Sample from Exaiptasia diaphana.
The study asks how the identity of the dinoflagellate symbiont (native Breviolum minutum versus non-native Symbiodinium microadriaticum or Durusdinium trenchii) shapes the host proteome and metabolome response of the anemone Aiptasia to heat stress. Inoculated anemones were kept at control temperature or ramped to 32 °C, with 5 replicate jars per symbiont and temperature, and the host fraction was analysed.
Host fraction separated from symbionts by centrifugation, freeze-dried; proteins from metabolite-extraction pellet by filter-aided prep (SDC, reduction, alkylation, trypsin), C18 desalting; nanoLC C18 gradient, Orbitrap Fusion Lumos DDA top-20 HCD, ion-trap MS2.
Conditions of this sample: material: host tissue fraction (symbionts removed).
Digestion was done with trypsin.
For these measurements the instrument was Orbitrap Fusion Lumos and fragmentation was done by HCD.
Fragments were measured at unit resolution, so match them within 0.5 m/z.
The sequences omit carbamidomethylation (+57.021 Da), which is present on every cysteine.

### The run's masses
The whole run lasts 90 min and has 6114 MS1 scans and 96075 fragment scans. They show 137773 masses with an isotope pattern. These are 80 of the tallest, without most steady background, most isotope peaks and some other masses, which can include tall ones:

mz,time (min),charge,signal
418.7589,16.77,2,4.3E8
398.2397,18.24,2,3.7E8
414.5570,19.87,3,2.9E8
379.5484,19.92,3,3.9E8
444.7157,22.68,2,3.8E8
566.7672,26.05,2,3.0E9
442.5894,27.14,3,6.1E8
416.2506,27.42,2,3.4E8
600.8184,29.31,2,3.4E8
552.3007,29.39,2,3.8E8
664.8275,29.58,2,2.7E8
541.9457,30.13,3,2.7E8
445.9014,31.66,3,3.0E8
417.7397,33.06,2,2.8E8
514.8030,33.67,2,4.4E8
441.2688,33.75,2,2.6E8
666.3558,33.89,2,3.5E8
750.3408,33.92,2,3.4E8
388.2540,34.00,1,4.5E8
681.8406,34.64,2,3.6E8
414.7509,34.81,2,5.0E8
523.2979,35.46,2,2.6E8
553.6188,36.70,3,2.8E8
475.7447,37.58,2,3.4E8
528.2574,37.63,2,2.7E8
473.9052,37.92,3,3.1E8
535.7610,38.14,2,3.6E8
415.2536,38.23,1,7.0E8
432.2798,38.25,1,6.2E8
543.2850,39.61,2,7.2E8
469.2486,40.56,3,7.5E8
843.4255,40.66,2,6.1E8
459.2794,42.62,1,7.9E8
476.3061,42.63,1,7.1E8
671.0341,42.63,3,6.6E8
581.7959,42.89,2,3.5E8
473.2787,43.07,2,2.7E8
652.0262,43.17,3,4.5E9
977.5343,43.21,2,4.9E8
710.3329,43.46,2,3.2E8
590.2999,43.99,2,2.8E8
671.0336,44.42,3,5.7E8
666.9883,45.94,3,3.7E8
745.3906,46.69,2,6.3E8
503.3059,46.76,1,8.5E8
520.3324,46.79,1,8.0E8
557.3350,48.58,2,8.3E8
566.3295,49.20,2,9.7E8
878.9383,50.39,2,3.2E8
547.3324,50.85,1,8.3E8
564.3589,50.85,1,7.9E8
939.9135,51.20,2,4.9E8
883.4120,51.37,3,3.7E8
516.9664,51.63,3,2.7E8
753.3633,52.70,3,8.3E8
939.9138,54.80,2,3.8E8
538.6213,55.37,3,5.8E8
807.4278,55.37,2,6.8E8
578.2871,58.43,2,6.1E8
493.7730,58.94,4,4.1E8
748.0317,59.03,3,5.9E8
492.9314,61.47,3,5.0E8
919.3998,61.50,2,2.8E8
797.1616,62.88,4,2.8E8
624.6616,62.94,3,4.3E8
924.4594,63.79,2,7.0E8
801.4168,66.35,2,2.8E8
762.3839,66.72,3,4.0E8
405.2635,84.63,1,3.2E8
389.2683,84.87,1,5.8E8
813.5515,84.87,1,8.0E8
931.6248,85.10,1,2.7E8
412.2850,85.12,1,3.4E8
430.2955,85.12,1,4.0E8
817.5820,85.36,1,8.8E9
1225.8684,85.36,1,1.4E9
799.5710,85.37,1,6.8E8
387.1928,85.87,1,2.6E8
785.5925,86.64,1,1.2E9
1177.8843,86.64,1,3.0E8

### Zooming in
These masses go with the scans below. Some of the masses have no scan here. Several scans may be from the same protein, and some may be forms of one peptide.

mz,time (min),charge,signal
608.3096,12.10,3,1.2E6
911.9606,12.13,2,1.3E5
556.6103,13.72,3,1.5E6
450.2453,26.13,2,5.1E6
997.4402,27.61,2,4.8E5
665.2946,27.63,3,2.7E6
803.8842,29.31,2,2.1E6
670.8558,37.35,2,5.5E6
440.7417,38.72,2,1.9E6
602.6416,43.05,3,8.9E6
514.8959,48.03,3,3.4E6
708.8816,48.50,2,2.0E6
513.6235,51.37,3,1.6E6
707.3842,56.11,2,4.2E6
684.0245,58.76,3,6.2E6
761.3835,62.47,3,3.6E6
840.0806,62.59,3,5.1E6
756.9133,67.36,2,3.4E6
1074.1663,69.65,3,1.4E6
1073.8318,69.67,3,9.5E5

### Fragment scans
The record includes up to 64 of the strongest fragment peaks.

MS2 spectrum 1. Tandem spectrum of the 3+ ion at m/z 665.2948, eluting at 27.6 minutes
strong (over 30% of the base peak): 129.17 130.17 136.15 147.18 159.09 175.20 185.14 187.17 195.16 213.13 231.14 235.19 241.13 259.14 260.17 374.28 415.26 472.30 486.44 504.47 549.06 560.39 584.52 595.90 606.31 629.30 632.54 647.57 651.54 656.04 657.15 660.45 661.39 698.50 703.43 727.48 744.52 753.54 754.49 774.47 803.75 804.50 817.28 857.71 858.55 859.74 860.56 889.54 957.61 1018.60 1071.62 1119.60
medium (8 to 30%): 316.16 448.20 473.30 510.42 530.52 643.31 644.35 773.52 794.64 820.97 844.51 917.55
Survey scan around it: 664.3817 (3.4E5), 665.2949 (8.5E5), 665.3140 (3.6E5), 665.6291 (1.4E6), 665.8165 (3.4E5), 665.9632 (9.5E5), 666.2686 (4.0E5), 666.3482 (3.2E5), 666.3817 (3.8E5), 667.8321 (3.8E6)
Likeliest peptide: EEETGEEATEDAAKKDEL
Probability: 99%
Protein: Protein disulfide-isomerase (A0A913X8F3)
Peak labels: y4 at 504.47, y5 at 632.54, y6 at 703.43, y7 at 774.47, y8 at 889.54, y9 at 1018.60, y10 at 1119.60, y10++ at 560.39, y11++ at 595.90, y12++ at 660.45, y14++ at 753.54, y15++ at 803.75, b2 at 259.14, y15-H2O+++ at 530.52, a2 at 231.14

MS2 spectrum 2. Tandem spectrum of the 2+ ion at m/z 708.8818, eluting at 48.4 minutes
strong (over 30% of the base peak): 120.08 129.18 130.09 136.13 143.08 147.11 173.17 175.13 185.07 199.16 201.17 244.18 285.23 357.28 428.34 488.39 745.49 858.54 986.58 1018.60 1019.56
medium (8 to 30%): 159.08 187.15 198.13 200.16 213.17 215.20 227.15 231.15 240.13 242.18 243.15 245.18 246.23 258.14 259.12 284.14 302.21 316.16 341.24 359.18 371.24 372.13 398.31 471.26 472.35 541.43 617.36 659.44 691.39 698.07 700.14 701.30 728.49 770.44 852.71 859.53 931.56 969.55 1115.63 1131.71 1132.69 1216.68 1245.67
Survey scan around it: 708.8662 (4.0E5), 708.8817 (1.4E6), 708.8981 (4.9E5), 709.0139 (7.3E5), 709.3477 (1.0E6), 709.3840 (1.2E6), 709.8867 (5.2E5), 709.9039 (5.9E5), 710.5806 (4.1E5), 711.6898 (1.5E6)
Likeliest peptide: SLTEQIQEIEVK
Probability: 99%
Protein: Phospholipid-transporting ATPase (A0A913Y4M3)
Peak labels: y1 at 147.11, y2 at 246.23, y4 at 488.39, y5 at 617.36, y6 at 745.49, y7 at 858.54, y8 at 986.58, y9 at 1115.63, y10 at 1216.68, b2 at 201.17, b3 at 302.21, y1-H2O at 129.18, y3-H2O at 357.28, y4-NH3 at 471.26, y8-NH3 at 969.55, b3-H2O at 284.14, b5-H2O at 541.43, a2 at 173.17, prec-H2O++ at 700.14, y7 iso1 at 859.53

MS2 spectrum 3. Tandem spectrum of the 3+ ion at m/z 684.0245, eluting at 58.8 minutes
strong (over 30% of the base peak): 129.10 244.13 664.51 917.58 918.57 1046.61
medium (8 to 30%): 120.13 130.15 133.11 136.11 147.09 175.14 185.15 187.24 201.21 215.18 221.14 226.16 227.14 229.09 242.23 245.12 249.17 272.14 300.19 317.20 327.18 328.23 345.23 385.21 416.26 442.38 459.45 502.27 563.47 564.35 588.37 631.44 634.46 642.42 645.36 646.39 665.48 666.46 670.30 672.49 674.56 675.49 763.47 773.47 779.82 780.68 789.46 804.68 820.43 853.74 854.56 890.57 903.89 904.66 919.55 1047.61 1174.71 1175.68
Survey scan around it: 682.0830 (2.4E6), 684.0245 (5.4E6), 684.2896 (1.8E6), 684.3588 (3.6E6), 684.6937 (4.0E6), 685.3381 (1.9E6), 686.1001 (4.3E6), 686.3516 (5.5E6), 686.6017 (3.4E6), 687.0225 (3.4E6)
Likeliest peptide: DQTFAEALKEPGVTFVAAR
Probability: 99%
Protein: Peptidase A1 domain-containing protein (A0A913X5Z5)
Peak labels: y1 at 175.14, y3 at 317.20, y4 at 416.26, y5 at 563.47, y6 at 664.51, y7 at 763.47, y8 at 820.43, y9 at 917.58, y9++ at 459.45, y10 at 1046.61, y11 at 1174.71, y16++ at 853.74, b2 at 244.13, b3 at 345.23, y3-NH3 at 300.19, y6-H2O at 646.39, b2-H2O at 226.16, b2-NH3 at 227.14, b3-H2O at 327.18, F immonium at 120.13, y6 iso1 at 665.48, y9 iso1 at 918.57, y10 iso1 at 1047.61, y11 iso1 at 1175.68

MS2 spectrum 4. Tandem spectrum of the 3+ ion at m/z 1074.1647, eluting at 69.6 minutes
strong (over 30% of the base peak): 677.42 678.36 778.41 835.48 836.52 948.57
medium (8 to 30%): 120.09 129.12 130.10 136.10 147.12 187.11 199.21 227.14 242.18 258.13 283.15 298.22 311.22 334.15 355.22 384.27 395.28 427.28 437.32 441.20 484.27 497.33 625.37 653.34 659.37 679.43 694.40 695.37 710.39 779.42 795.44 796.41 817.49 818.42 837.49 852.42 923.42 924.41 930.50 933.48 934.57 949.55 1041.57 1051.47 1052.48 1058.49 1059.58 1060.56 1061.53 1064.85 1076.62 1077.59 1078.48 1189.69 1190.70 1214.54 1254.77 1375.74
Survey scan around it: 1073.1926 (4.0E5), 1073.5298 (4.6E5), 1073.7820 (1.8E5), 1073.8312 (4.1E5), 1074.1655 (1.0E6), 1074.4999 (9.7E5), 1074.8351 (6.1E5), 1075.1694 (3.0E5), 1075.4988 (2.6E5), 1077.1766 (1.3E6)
Likeliest peptide: GEAPEPLTDYM(+15.99)DAQYFGEIQIGTPGQTFK picked at isotope +1
Probability: 98%
Protein: Peptidase A1 domain-containing protein (A0A913X5Z5)
Peak labels: y1 at 147.12, y3 at 395.28, y6 at 677.42, y7 at 778.41, y8 at 835.48, y9 at 948.57, y10 at 1076.62, y11 at 1189.69, y13 at 1375.74, b2 at 187.11, b3 at 258.13, b4 at 355.22, b5 at 484.27, b7 at 694.40, b8 at 795.44, y1-H2O at 129.12, y6-H2O at 659.37, y8-H2O at 817.49, y9-H2O at 930.50, y10-NH3 at 1059.58, y22-H2O++ at 1254.77, F immonium at 120.09, Y immonium at 136.10, y6 iso1 at 678.36, y7 iso1 at 779.42, b8 iso1 at 796.41, y8 iso1 at 836.52, y9 iso1 at 949.55, y10-NH3 iso1 at 1060.56, y10 iso1 at 1077.59, y11 iso1 at 1190.70

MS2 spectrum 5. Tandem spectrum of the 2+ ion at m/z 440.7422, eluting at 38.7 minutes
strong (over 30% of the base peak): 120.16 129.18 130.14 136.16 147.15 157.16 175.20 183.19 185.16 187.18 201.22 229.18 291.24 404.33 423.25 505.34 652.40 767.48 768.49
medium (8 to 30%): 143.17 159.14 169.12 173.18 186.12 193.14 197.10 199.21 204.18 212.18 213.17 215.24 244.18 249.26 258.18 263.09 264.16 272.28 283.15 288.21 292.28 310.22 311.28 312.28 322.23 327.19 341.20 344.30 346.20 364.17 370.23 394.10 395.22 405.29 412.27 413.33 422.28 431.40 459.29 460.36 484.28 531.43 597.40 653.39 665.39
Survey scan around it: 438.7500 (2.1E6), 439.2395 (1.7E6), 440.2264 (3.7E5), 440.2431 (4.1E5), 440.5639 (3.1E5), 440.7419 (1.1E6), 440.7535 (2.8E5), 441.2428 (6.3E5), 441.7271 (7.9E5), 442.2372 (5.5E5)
Likeliest peptide: IDFTLSGK
Probability: 99%
Protein: Peptidase A1 domain-containing protein (A0A913X5Z5)
Peak labels: y1 at 147.15, y2 at 204.18, y3 at 291.24, y4 at 404.33, y5 at 505.34, y6 at 652.40, y7 at 767.48, b2 at 229.18, y1-H2O at 129.18, b4-H2O at 459.29, a2 at 201.22, F immonium at 120.16, y6 iso1 at 653.39, y7 iso1 at 768.49

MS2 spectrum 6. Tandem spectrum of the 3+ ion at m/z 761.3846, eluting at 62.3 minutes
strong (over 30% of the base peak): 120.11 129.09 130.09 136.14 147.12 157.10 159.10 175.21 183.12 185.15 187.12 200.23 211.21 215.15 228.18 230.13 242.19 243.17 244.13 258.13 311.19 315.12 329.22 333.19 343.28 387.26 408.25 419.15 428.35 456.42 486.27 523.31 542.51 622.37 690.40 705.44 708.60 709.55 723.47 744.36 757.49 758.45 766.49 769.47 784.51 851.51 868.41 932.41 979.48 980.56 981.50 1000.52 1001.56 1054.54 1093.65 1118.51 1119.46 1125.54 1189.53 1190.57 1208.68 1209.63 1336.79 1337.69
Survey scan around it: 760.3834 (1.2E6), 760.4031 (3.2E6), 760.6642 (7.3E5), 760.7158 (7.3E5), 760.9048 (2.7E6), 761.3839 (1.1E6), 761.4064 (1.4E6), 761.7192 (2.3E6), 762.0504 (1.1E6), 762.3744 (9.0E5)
Likeliest peptide: LNTLIGATPLVAGEYM(+15.99)VDCTK
Probability: 99%
Protein: Peptidase A1 domain-containing protein (A0A913X5Z5)
Peak labels: y1 at 147.12, y3 at 408.25, y4 at 523.31, y5 at 622.37, y6 at 769.47, y7 at 932.41, y9 at 1118.51, y10 at 1189.53, b2 at 228.18, b3 at 329.22, b8 at 784.51, b11 at 1093.65, b15++ at 757.49, b8-H2O at 766.49, a2 at 200.23, Y immonium at 136.14, y9 iso1 at 1119.46, y10 iso1 at 1190.57

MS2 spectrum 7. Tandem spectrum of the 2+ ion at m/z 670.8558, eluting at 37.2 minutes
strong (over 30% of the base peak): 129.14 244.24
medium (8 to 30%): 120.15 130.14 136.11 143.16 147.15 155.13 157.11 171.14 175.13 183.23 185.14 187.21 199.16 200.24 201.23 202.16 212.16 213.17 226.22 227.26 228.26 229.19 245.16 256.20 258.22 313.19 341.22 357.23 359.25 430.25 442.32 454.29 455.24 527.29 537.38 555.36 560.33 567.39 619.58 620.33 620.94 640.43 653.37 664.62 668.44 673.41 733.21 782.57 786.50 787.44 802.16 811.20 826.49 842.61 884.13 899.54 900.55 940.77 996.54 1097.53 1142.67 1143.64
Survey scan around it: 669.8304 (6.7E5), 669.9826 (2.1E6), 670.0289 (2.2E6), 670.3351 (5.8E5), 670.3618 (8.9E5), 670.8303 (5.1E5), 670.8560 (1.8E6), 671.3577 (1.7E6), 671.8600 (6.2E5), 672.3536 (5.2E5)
Likeliest peptide: TPGGELILGGSDPK
Probability: 99%
Protein: Peptidase A1 domain-containing protein (A0A913X5Z5)
Peak labels: y1 at 147.15, y2 at 244.24, y3 at 359.25, y6 at 560.33, y7 at 673.41, y8 at 786.50, y9 at 899.54, y12 at 1142.67, b2 at 199.16, b3 at 256.20, b4 at 313.19, b5 at 442.32, b6 at 555.36, b7 at 668.44, b12 at 1097.53, y1-H2O at 129.14, y2-H2O at 226.22, y3-H2O at 341.22, b6-H2O at 537.38, a2 at 171.14, a6 at 527.29, a7 at 640.43, y8 iso1 at 787.44, y9 iso1 at 900.55, y12 iso1 at 1143.64

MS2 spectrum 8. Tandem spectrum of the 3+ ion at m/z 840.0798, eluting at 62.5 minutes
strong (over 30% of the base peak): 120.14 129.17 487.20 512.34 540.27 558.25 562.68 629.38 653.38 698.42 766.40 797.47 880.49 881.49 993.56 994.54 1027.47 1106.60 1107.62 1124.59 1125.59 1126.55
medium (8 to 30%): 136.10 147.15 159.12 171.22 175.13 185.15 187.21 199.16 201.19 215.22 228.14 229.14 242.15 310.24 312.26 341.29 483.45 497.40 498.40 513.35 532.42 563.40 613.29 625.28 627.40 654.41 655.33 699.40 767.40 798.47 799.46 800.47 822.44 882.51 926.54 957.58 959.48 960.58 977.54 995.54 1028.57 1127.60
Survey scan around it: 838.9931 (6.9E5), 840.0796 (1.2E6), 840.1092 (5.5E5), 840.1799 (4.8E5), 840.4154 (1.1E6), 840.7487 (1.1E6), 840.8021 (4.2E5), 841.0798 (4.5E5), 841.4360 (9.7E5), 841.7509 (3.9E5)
Likeliest peptide: DASEHIINLLNSSPTEVADTTYK
Probability: 99%
Protein: Caprin-1 dimerization domain-containing protein (A0A913WSZ2)
Peak labels: y1 at 147.15, y2 at 310.24, y4 at 512.34, y5 at 627.40, y6 at 698.42, y7 at 797.47, y8 at 926.54, y9 at 1027.47, y10 at 1124.59, b2 at 187.21, b5 at 540.27, b6 at 653.38, b7 at 766.40, b8 at 880.49, b9 at 993.56, b9++ at 497.40, b10 at 1106.60, y1-H2O at 129.17, a2 at 159.12, Y immonium at 136.10, y6 iso1 at 699.40, b8 iso1 at 881.49, b9 iso1 at 994.54, y9 iso1 at 1028.57, b10 iso1 at 1107.62, y10 iso1 at 1125.59

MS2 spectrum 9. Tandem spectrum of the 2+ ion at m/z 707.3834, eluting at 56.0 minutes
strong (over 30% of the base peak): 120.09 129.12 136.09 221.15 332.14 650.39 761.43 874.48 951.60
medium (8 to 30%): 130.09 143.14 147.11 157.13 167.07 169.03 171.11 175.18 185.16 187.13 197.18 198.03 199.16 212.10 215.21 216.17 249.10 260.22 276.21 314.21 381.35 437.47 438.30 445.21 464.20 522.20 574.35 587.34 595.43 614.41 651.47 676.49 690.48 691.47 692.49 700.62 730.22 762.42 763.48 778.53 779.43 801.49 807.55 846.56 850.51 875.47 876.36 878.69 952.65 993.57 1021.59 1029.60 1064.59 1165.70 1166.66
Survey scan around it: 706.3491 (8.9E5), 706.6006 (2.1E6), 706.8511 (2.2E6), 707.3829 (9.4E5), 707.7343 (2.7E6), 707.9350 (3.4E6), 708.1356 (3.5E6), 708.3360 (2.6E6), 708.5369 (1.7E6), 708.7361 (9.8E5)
Likeliest peptide: TFTLTAEQYVLK
Probability: 99%
Protein: Peptidase A1 domain-containing protein (A0A913X5Z5)
Peak labels: y1 at 147.11, y2 at 260.22, y4 at 522.20, y5 at 650.39, y6 at 779.43, y7 at 850.51, y8 at 951.60, y9 at 1064.59, y10 at 1165.70, b2 at 249.10, y1-H2O at 129.12, b3-H2O at 332.14, b4-H2O at 445.21, b8-H2O at 874.48, a2 at 221.15, F immonium at 120.09, Y immonium at 136.09, b8-H2O iso1 at 875.47, y8 iso1 at 952.65

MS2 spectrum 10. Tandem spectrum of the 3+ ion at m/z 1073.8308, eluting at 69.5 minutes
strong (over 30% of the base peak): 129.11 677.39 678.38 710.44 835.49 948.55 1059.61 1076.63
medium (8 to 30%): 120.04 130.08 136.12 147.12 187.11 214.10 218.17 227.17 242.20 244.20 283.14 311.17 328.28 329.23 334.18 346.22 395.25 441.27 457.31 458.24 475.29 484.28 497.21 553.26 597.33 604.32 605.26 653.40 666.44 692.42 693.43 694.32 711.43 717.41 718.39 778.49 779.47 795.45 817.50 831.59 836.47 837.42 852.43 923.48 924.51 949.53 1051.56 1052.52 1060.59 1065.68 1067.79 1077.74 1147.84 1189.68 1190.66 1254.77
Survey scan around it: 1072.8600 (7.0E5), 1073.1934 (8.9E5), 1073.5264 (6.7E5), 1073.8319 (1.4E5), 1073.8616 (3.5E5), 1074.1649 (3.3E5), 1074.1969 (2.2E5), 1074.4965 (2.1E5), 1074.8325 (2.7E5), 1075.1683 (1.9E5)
Likeliest peptide: GEAPEPLTDYM(+15.99)DAQYFGEIQIGTPGQTFK
Probability: 90%
Protein: Peptidase A1 domain-containing protein (A0A913X5Z5)
Peak labels: y1 at 147.12, y3 at 395.25, y6 at 677.39, y7 at 778.49, y8 at 835.49, y9 at 948.55, y10 at 1076.63, y11 at 1189.68, b2 at 187.11, b5 at 484.28, b7 at 694.32, b8 at 795.45, y1-H2O at 129.11, y8-H2O at 817.50, y10-NH3 at 1059.61, y22-H2O++ at 1254.77, a6 at 553.26, F immonium at 120.04, Y immonium at 136.12, y6 iso1 at 678.38, y7 iso1 at 779.47, y8 iso1 at 836.47, y9 iso1 at 949.53, y10-NH3 iso1 at 1060.59, y10 iso1 at 1077.74, y11 iso1 at 1190.66

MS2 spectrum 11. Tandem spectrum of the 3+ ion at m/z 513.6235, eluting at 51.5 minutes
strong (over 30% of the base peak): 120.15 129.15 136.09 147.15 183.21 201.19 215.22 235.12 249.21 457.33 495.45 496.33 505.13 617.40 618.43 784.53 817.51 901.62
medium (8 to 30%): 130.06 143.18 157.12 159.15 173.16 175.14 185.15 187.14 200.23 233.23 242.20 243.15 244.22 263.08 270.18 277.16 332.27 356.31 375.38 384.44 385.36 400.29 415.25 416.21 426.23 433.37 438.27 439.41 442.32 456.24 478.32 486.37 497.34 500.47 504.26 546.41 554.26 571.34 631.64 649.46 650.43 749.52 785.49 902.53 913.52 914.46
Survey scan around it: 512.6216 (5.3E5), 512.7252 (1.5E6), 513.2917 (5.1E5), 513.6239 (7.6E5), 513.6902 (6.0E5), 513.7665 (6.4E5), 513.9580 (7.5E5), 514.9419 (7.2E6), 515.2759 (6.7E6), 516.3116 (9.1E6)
Likeliest peptide: LYDFVGNIALTGKK
Probability: 99%
Protein: Phospholipid-transporting ATPase (A0A913Y4M3)
Peak labels: y1 at 147.15, y3 at 332.27, y4 at 433.37, y5 at 546.41, y6 at 617.40, y9 at 901.62, b2 at 277.16, y1-H2O at 129.15, y4-H2O at 415.25, a2 at 249.21, F immonium at 120.15, Y immonium at 136.09, y9 iso1 at 902.53

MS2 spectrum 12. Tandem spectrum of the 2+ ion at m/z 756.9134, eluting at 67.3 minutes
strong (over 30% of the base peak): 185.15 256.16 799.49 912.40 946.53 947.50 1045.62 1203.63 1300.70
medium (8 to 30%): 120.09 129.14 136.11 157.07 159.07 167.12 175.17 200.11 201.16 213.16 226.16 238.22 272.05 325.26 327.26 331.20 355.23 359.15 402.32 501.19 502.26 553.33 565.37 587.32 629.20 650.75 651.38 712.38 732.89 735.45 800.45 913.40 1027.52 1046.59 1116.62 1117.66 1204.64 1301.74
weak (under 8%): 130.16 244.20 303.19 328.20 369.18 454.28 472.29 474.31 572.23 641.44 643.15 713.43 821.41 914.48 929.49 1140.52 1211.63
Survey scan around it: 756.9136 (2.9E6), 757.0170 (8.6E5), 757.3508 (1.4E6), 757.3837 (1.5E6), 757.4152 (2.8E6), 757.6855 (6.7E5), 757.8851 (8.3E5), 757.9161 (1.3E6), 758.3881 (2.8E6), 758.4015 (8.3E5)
Likeliest peptide: LVPSAVFSFYLNR
Probability: 99%
Protein: Peptidase A1 domain-containing protein (A0A913X5Z5)
Peak labels: y1 at 175.17, y3 at 402.32, y4 at 565.37, y5 at 712.38, y6 at 799.49, y7 at 946.53, y8 at 1045.62, y9 at 1116.62, y10 at 1203.63, y11 at 1300.70, b2 at 213.16, y1-H2O at 157.07, y7-NH3 at 929.49, y8-H2O at 1027.52, a2 at 185.15, a4 at 369.18, F immonium at 120.09, Y immonium at 136.11, y5 iso1 at 713.43, y6 iso1 at 800.45, y7 iso1 at 947.50, y8 iso1 at 1046.59, y9 iso1 at 1117.66, y10 iso1 at 1204.64, y11 iso1 at 1301.74

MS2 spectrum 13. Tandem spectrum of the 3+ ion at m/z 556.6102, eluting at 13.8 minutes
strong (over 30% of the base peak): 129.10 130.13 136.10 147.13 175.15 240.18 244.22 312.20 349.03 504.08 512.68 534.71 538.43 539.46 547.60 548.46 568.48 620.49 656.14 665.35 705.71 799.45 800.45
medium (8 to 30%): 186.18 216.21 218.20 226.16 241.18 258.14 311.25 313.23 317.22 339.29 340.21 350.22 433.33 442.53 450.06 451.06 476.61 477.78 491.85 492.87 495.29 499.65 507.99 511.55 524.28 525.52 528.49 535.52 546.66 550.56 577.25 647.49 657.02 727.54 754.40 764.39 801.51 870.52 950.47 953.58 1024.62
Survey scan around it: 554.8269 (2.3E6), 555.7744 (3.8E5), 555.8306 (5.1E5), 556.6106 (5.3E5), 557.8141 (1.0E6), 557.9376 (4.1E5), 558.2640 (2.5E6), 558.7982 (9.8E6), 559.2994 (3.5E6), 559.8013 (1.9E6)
Likeliest peptide: EQVASQAAQHNADVAK picked at isotope +1
Probability: 99%
Protein: Caprin-1 dimerization domain-containing protein (A0A913WSZ2)
Peak labels: y1 at 147.13, y2 at 218.20, y3 at 317.22, y7 at 754.40, y9 at 953.58, y10 at 1024.62, y10++ at 512.68, y11++ at 577.25, y12++ at 620.49, y13++ at 656.14, y14++ at 705.71, b2 at 258.14, y1-H2O at 129.10, prec-H2O+++ at 550.56

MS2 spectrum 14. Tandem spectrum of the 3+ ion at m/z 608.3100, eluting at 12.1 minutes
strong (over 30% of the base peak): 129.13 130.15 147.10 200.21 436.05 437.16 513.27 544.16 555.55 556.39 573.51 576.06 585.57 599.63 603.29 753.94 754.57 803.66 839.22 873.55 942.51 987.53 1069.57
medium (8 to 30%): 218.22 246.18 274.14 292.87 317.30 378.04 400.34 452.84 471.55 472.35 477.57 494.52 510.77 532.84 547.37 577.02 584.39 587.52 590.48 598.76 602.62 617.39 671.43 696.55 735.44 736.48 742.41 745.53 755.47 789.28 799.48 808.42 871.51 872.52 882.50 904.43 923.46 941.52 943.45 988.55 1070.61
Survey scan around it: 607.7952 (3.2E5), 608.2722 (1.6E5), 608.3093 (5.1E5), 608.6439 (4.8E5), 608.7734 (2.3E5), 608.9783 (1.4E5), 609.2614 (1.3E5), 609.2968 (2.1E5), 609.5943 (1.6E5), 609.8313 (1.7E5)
Likeliest peptide: REQVASQAAQHNADVAK
Probability: 99%
Protein: Caprin-1 dimerization domain-containing protein (A0A913WSZ2)
Peak labels: y1 at 147.10, y2 at 218.22, y3 at 317.30, y6 at 617.39, y8 at 882.50, y9++ at 477.57, b5 at 584.39, b5++ at 292.87, b6 at 671.43, b7 at 799.48, b7++ at 400.34, b8++ at 436.05, b9 at 941.52, b9++ at 471.55, b10 at 1069.57, b14++ at 753.94, b15++ at 803.66, b16++ at 839.22, y2-H2O at 200.21, b9-H2O at 923.46, a1 or y1-H2O at 129.13, b13++ or y14-H2O++ at 696.55, prec-H2O+++ at 602.62, b10 iso1 at 1070.61

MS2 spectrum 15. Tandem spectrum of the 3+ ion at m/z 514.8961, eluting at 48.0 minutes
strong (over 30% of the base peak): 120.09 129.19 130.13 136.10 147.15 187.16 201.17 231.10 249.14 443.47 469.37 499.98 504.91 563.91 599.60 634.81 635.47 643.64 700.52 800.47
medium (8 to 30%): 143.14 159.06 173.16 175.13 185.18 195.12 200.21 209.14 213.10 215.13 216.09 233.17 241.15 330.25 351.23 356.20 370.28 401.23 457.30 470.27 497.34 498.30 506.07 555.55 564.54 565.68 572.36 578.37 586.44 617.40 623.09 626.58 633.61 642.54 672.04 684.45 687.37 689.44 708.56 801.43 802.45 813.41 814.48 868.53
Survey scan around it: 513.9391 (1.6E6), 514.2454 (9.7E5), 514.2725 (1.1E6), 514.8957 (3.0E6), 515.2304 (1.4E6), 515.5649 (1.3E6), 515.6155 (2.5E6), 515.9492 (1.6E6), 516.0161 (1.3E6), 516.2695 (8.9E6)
Likeliest peptide: EEEFAHIDDFYK
Probability: 99%
Protein: Caprin-1 dimerization domain-containing protein (A0A913WSZ2)
Peak labels: y1 at 147.15, y3 at 457.30, y4 at 572.36, y5 at 687.37, y6 at 800.47, y7++ at 469.37, y8++ at 504.91, y9++ at 578.37, b10++ at 617.40, y1-H2O at 129.19, b2-H2O at 241.15, a2 at 231.10, F immonium at 120.09, Y immonium at 136.10

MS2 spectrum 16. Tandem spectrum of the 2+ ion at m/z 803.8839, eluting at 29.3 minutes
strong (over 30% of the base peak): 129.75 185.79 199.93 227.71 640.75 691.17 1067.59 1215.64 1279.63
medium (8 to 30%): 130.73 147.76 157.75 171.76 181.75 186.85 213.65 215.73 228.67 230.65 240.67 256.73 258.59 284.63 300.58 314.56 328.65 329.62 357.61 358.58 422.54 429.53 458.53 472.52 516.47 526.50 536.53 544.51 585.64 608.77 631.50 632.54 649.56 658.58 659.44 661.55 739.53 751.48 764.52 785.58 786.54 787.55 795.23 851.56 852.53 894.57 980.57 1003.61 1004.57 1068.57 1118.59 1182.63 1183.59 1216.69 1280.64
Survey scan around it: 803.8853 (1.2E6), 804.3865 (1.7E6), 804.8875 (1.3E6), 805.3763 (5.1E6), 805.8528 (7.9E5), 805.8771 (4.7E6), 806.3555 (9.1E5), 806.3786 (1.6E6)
Likeliest peptide: LITPDSESDINM(+15.99)QK
Probability: 99%
Protein: Caprin-1 dimerization domain-containing protein (A0A913WSZ2)
Peak labels: y3 at 422.54, y4 at 536.53, y5 at 649.56, y6 at 764.52, y7 at 851.56, y8 at 980.57, y9 at 1067.59, y10 at 1182.63, y11 at 1279.63, y11++ at 640.75, y12++ at 691.17, y5-H2O or y11-H2O++ at 631.50, prec-H2O++ at 795.23, y7 iso1 at 852.53, y9 iso1 at 1068.57, y10 iso1 at 1183.59, y11 iso1 at 1280.64

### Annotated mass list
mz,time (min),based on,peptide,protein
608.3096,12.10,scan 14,REQVASQAAQHNADVAK,Caprin-1 dimerization domain-containing protein (A0A913WSZ2)
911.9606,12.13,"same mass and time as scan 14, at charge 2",REQVASQAAQHNADVAK,Caprin-1 dimerization domain-containing protein (A0A913WSZ2)
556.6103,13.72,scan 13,EQVASQAAQHNADVAK picked at isotope +1,Caprin-1 dimerization domain-containing protein (A0A913WSZ2)
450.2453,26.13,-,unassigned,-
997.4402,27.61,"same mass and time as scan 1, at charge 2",EEETGEEATEDAAKKDEL,Protein disulfide-isomerase (A0A913X8F3)
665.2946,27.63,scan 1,EEETGEEATEDAAKKDEL,Protein disulfide-isomerase (A0A913X8F3)
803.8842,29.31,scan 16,LITPDSESDINM(+15.99)QK,Caprin-1 dimerization domain-containing protein (A0A913WSZ2)
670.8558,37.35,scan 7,TPGGELILGGSDPK,Peptidase A1 domain-containing protein (A0A913X5Z5)
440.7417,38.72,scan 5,IDFTLSGK,Peptidase A1 domain-containing protein (A0A913X5Z5)
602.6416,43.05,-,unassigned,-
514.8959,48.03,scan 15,EEEFAHIDDFYK,Caprin-1 dimerization domain-containing protein (A0A913WSZ2)
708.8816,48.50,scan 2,SLTEQIQEIEVK,Phospholipid-transporting ATPase (A0A913Y4M3)
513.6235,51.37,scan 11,LYDFVGNIALTGKK,Phospholipid-transporting ATPase (A0A913Y4M3)
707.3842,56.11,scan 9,TFTLTAEQYVLK,Peptidase A1 domain-containing protein (A0A913X5Z5)
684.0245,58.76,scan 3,DQTFAEALKEPGVTFVAAR,Peptidase A1 domain-containing protein (A0A913X5Z5)
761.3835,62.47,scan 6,LNTLIGATPLVAGEYM(+15.99)VDCTK,Peptidase A1 domain-containing protein (A0A913X5Z5)
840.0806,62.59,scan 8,DASEHIINLLNSSPTEVADTTYK,Caprin-1 dimerization domain-containing protein (A0A913WSZ2)
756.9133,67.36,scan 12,LVPSAVFSFYLNR,Peptidase A1 domain-containing protein (A0A913X5Z5)
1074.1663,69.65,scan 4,GEAPEPLTDYM(+15.99)DAQYFGEIQIGTPGQTFK picked at isotope +1,Peptidase A1 domain-containing protein (A0A913X5Z5)
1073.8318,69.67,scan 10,GEAPEPLTDYM(+15.99)DAQYFGEIQIGTPGQTFK,Peptidase A1 domain-containing protein (A0A913X5Z5)

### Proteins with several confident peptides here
- Scans 2 and 11: 2 peptides of Phospholipid-transporting ATPase (A0A913Y4M3). These scans cover residues 227-240 and 1063-1074 of its 1141 residues.
- Scans 3, 4, 5, 6, 7, 9, 10 and 12: 7 peptides of Peptidase A1 domain-containing protein (A0A913X5Z5). These scans cover residues 58-86, 158-176, 205-217, 222-235, 292-312 and 319-338 of its 391 residues.
- Scans 8, 13, 14, 15 and 16: 5 peptides of Caprin-1 dimerization domain-containing protein (A0A913WSZ2). These scans cover residues 100-116, 150-175 and 179-201 of its 426 residues.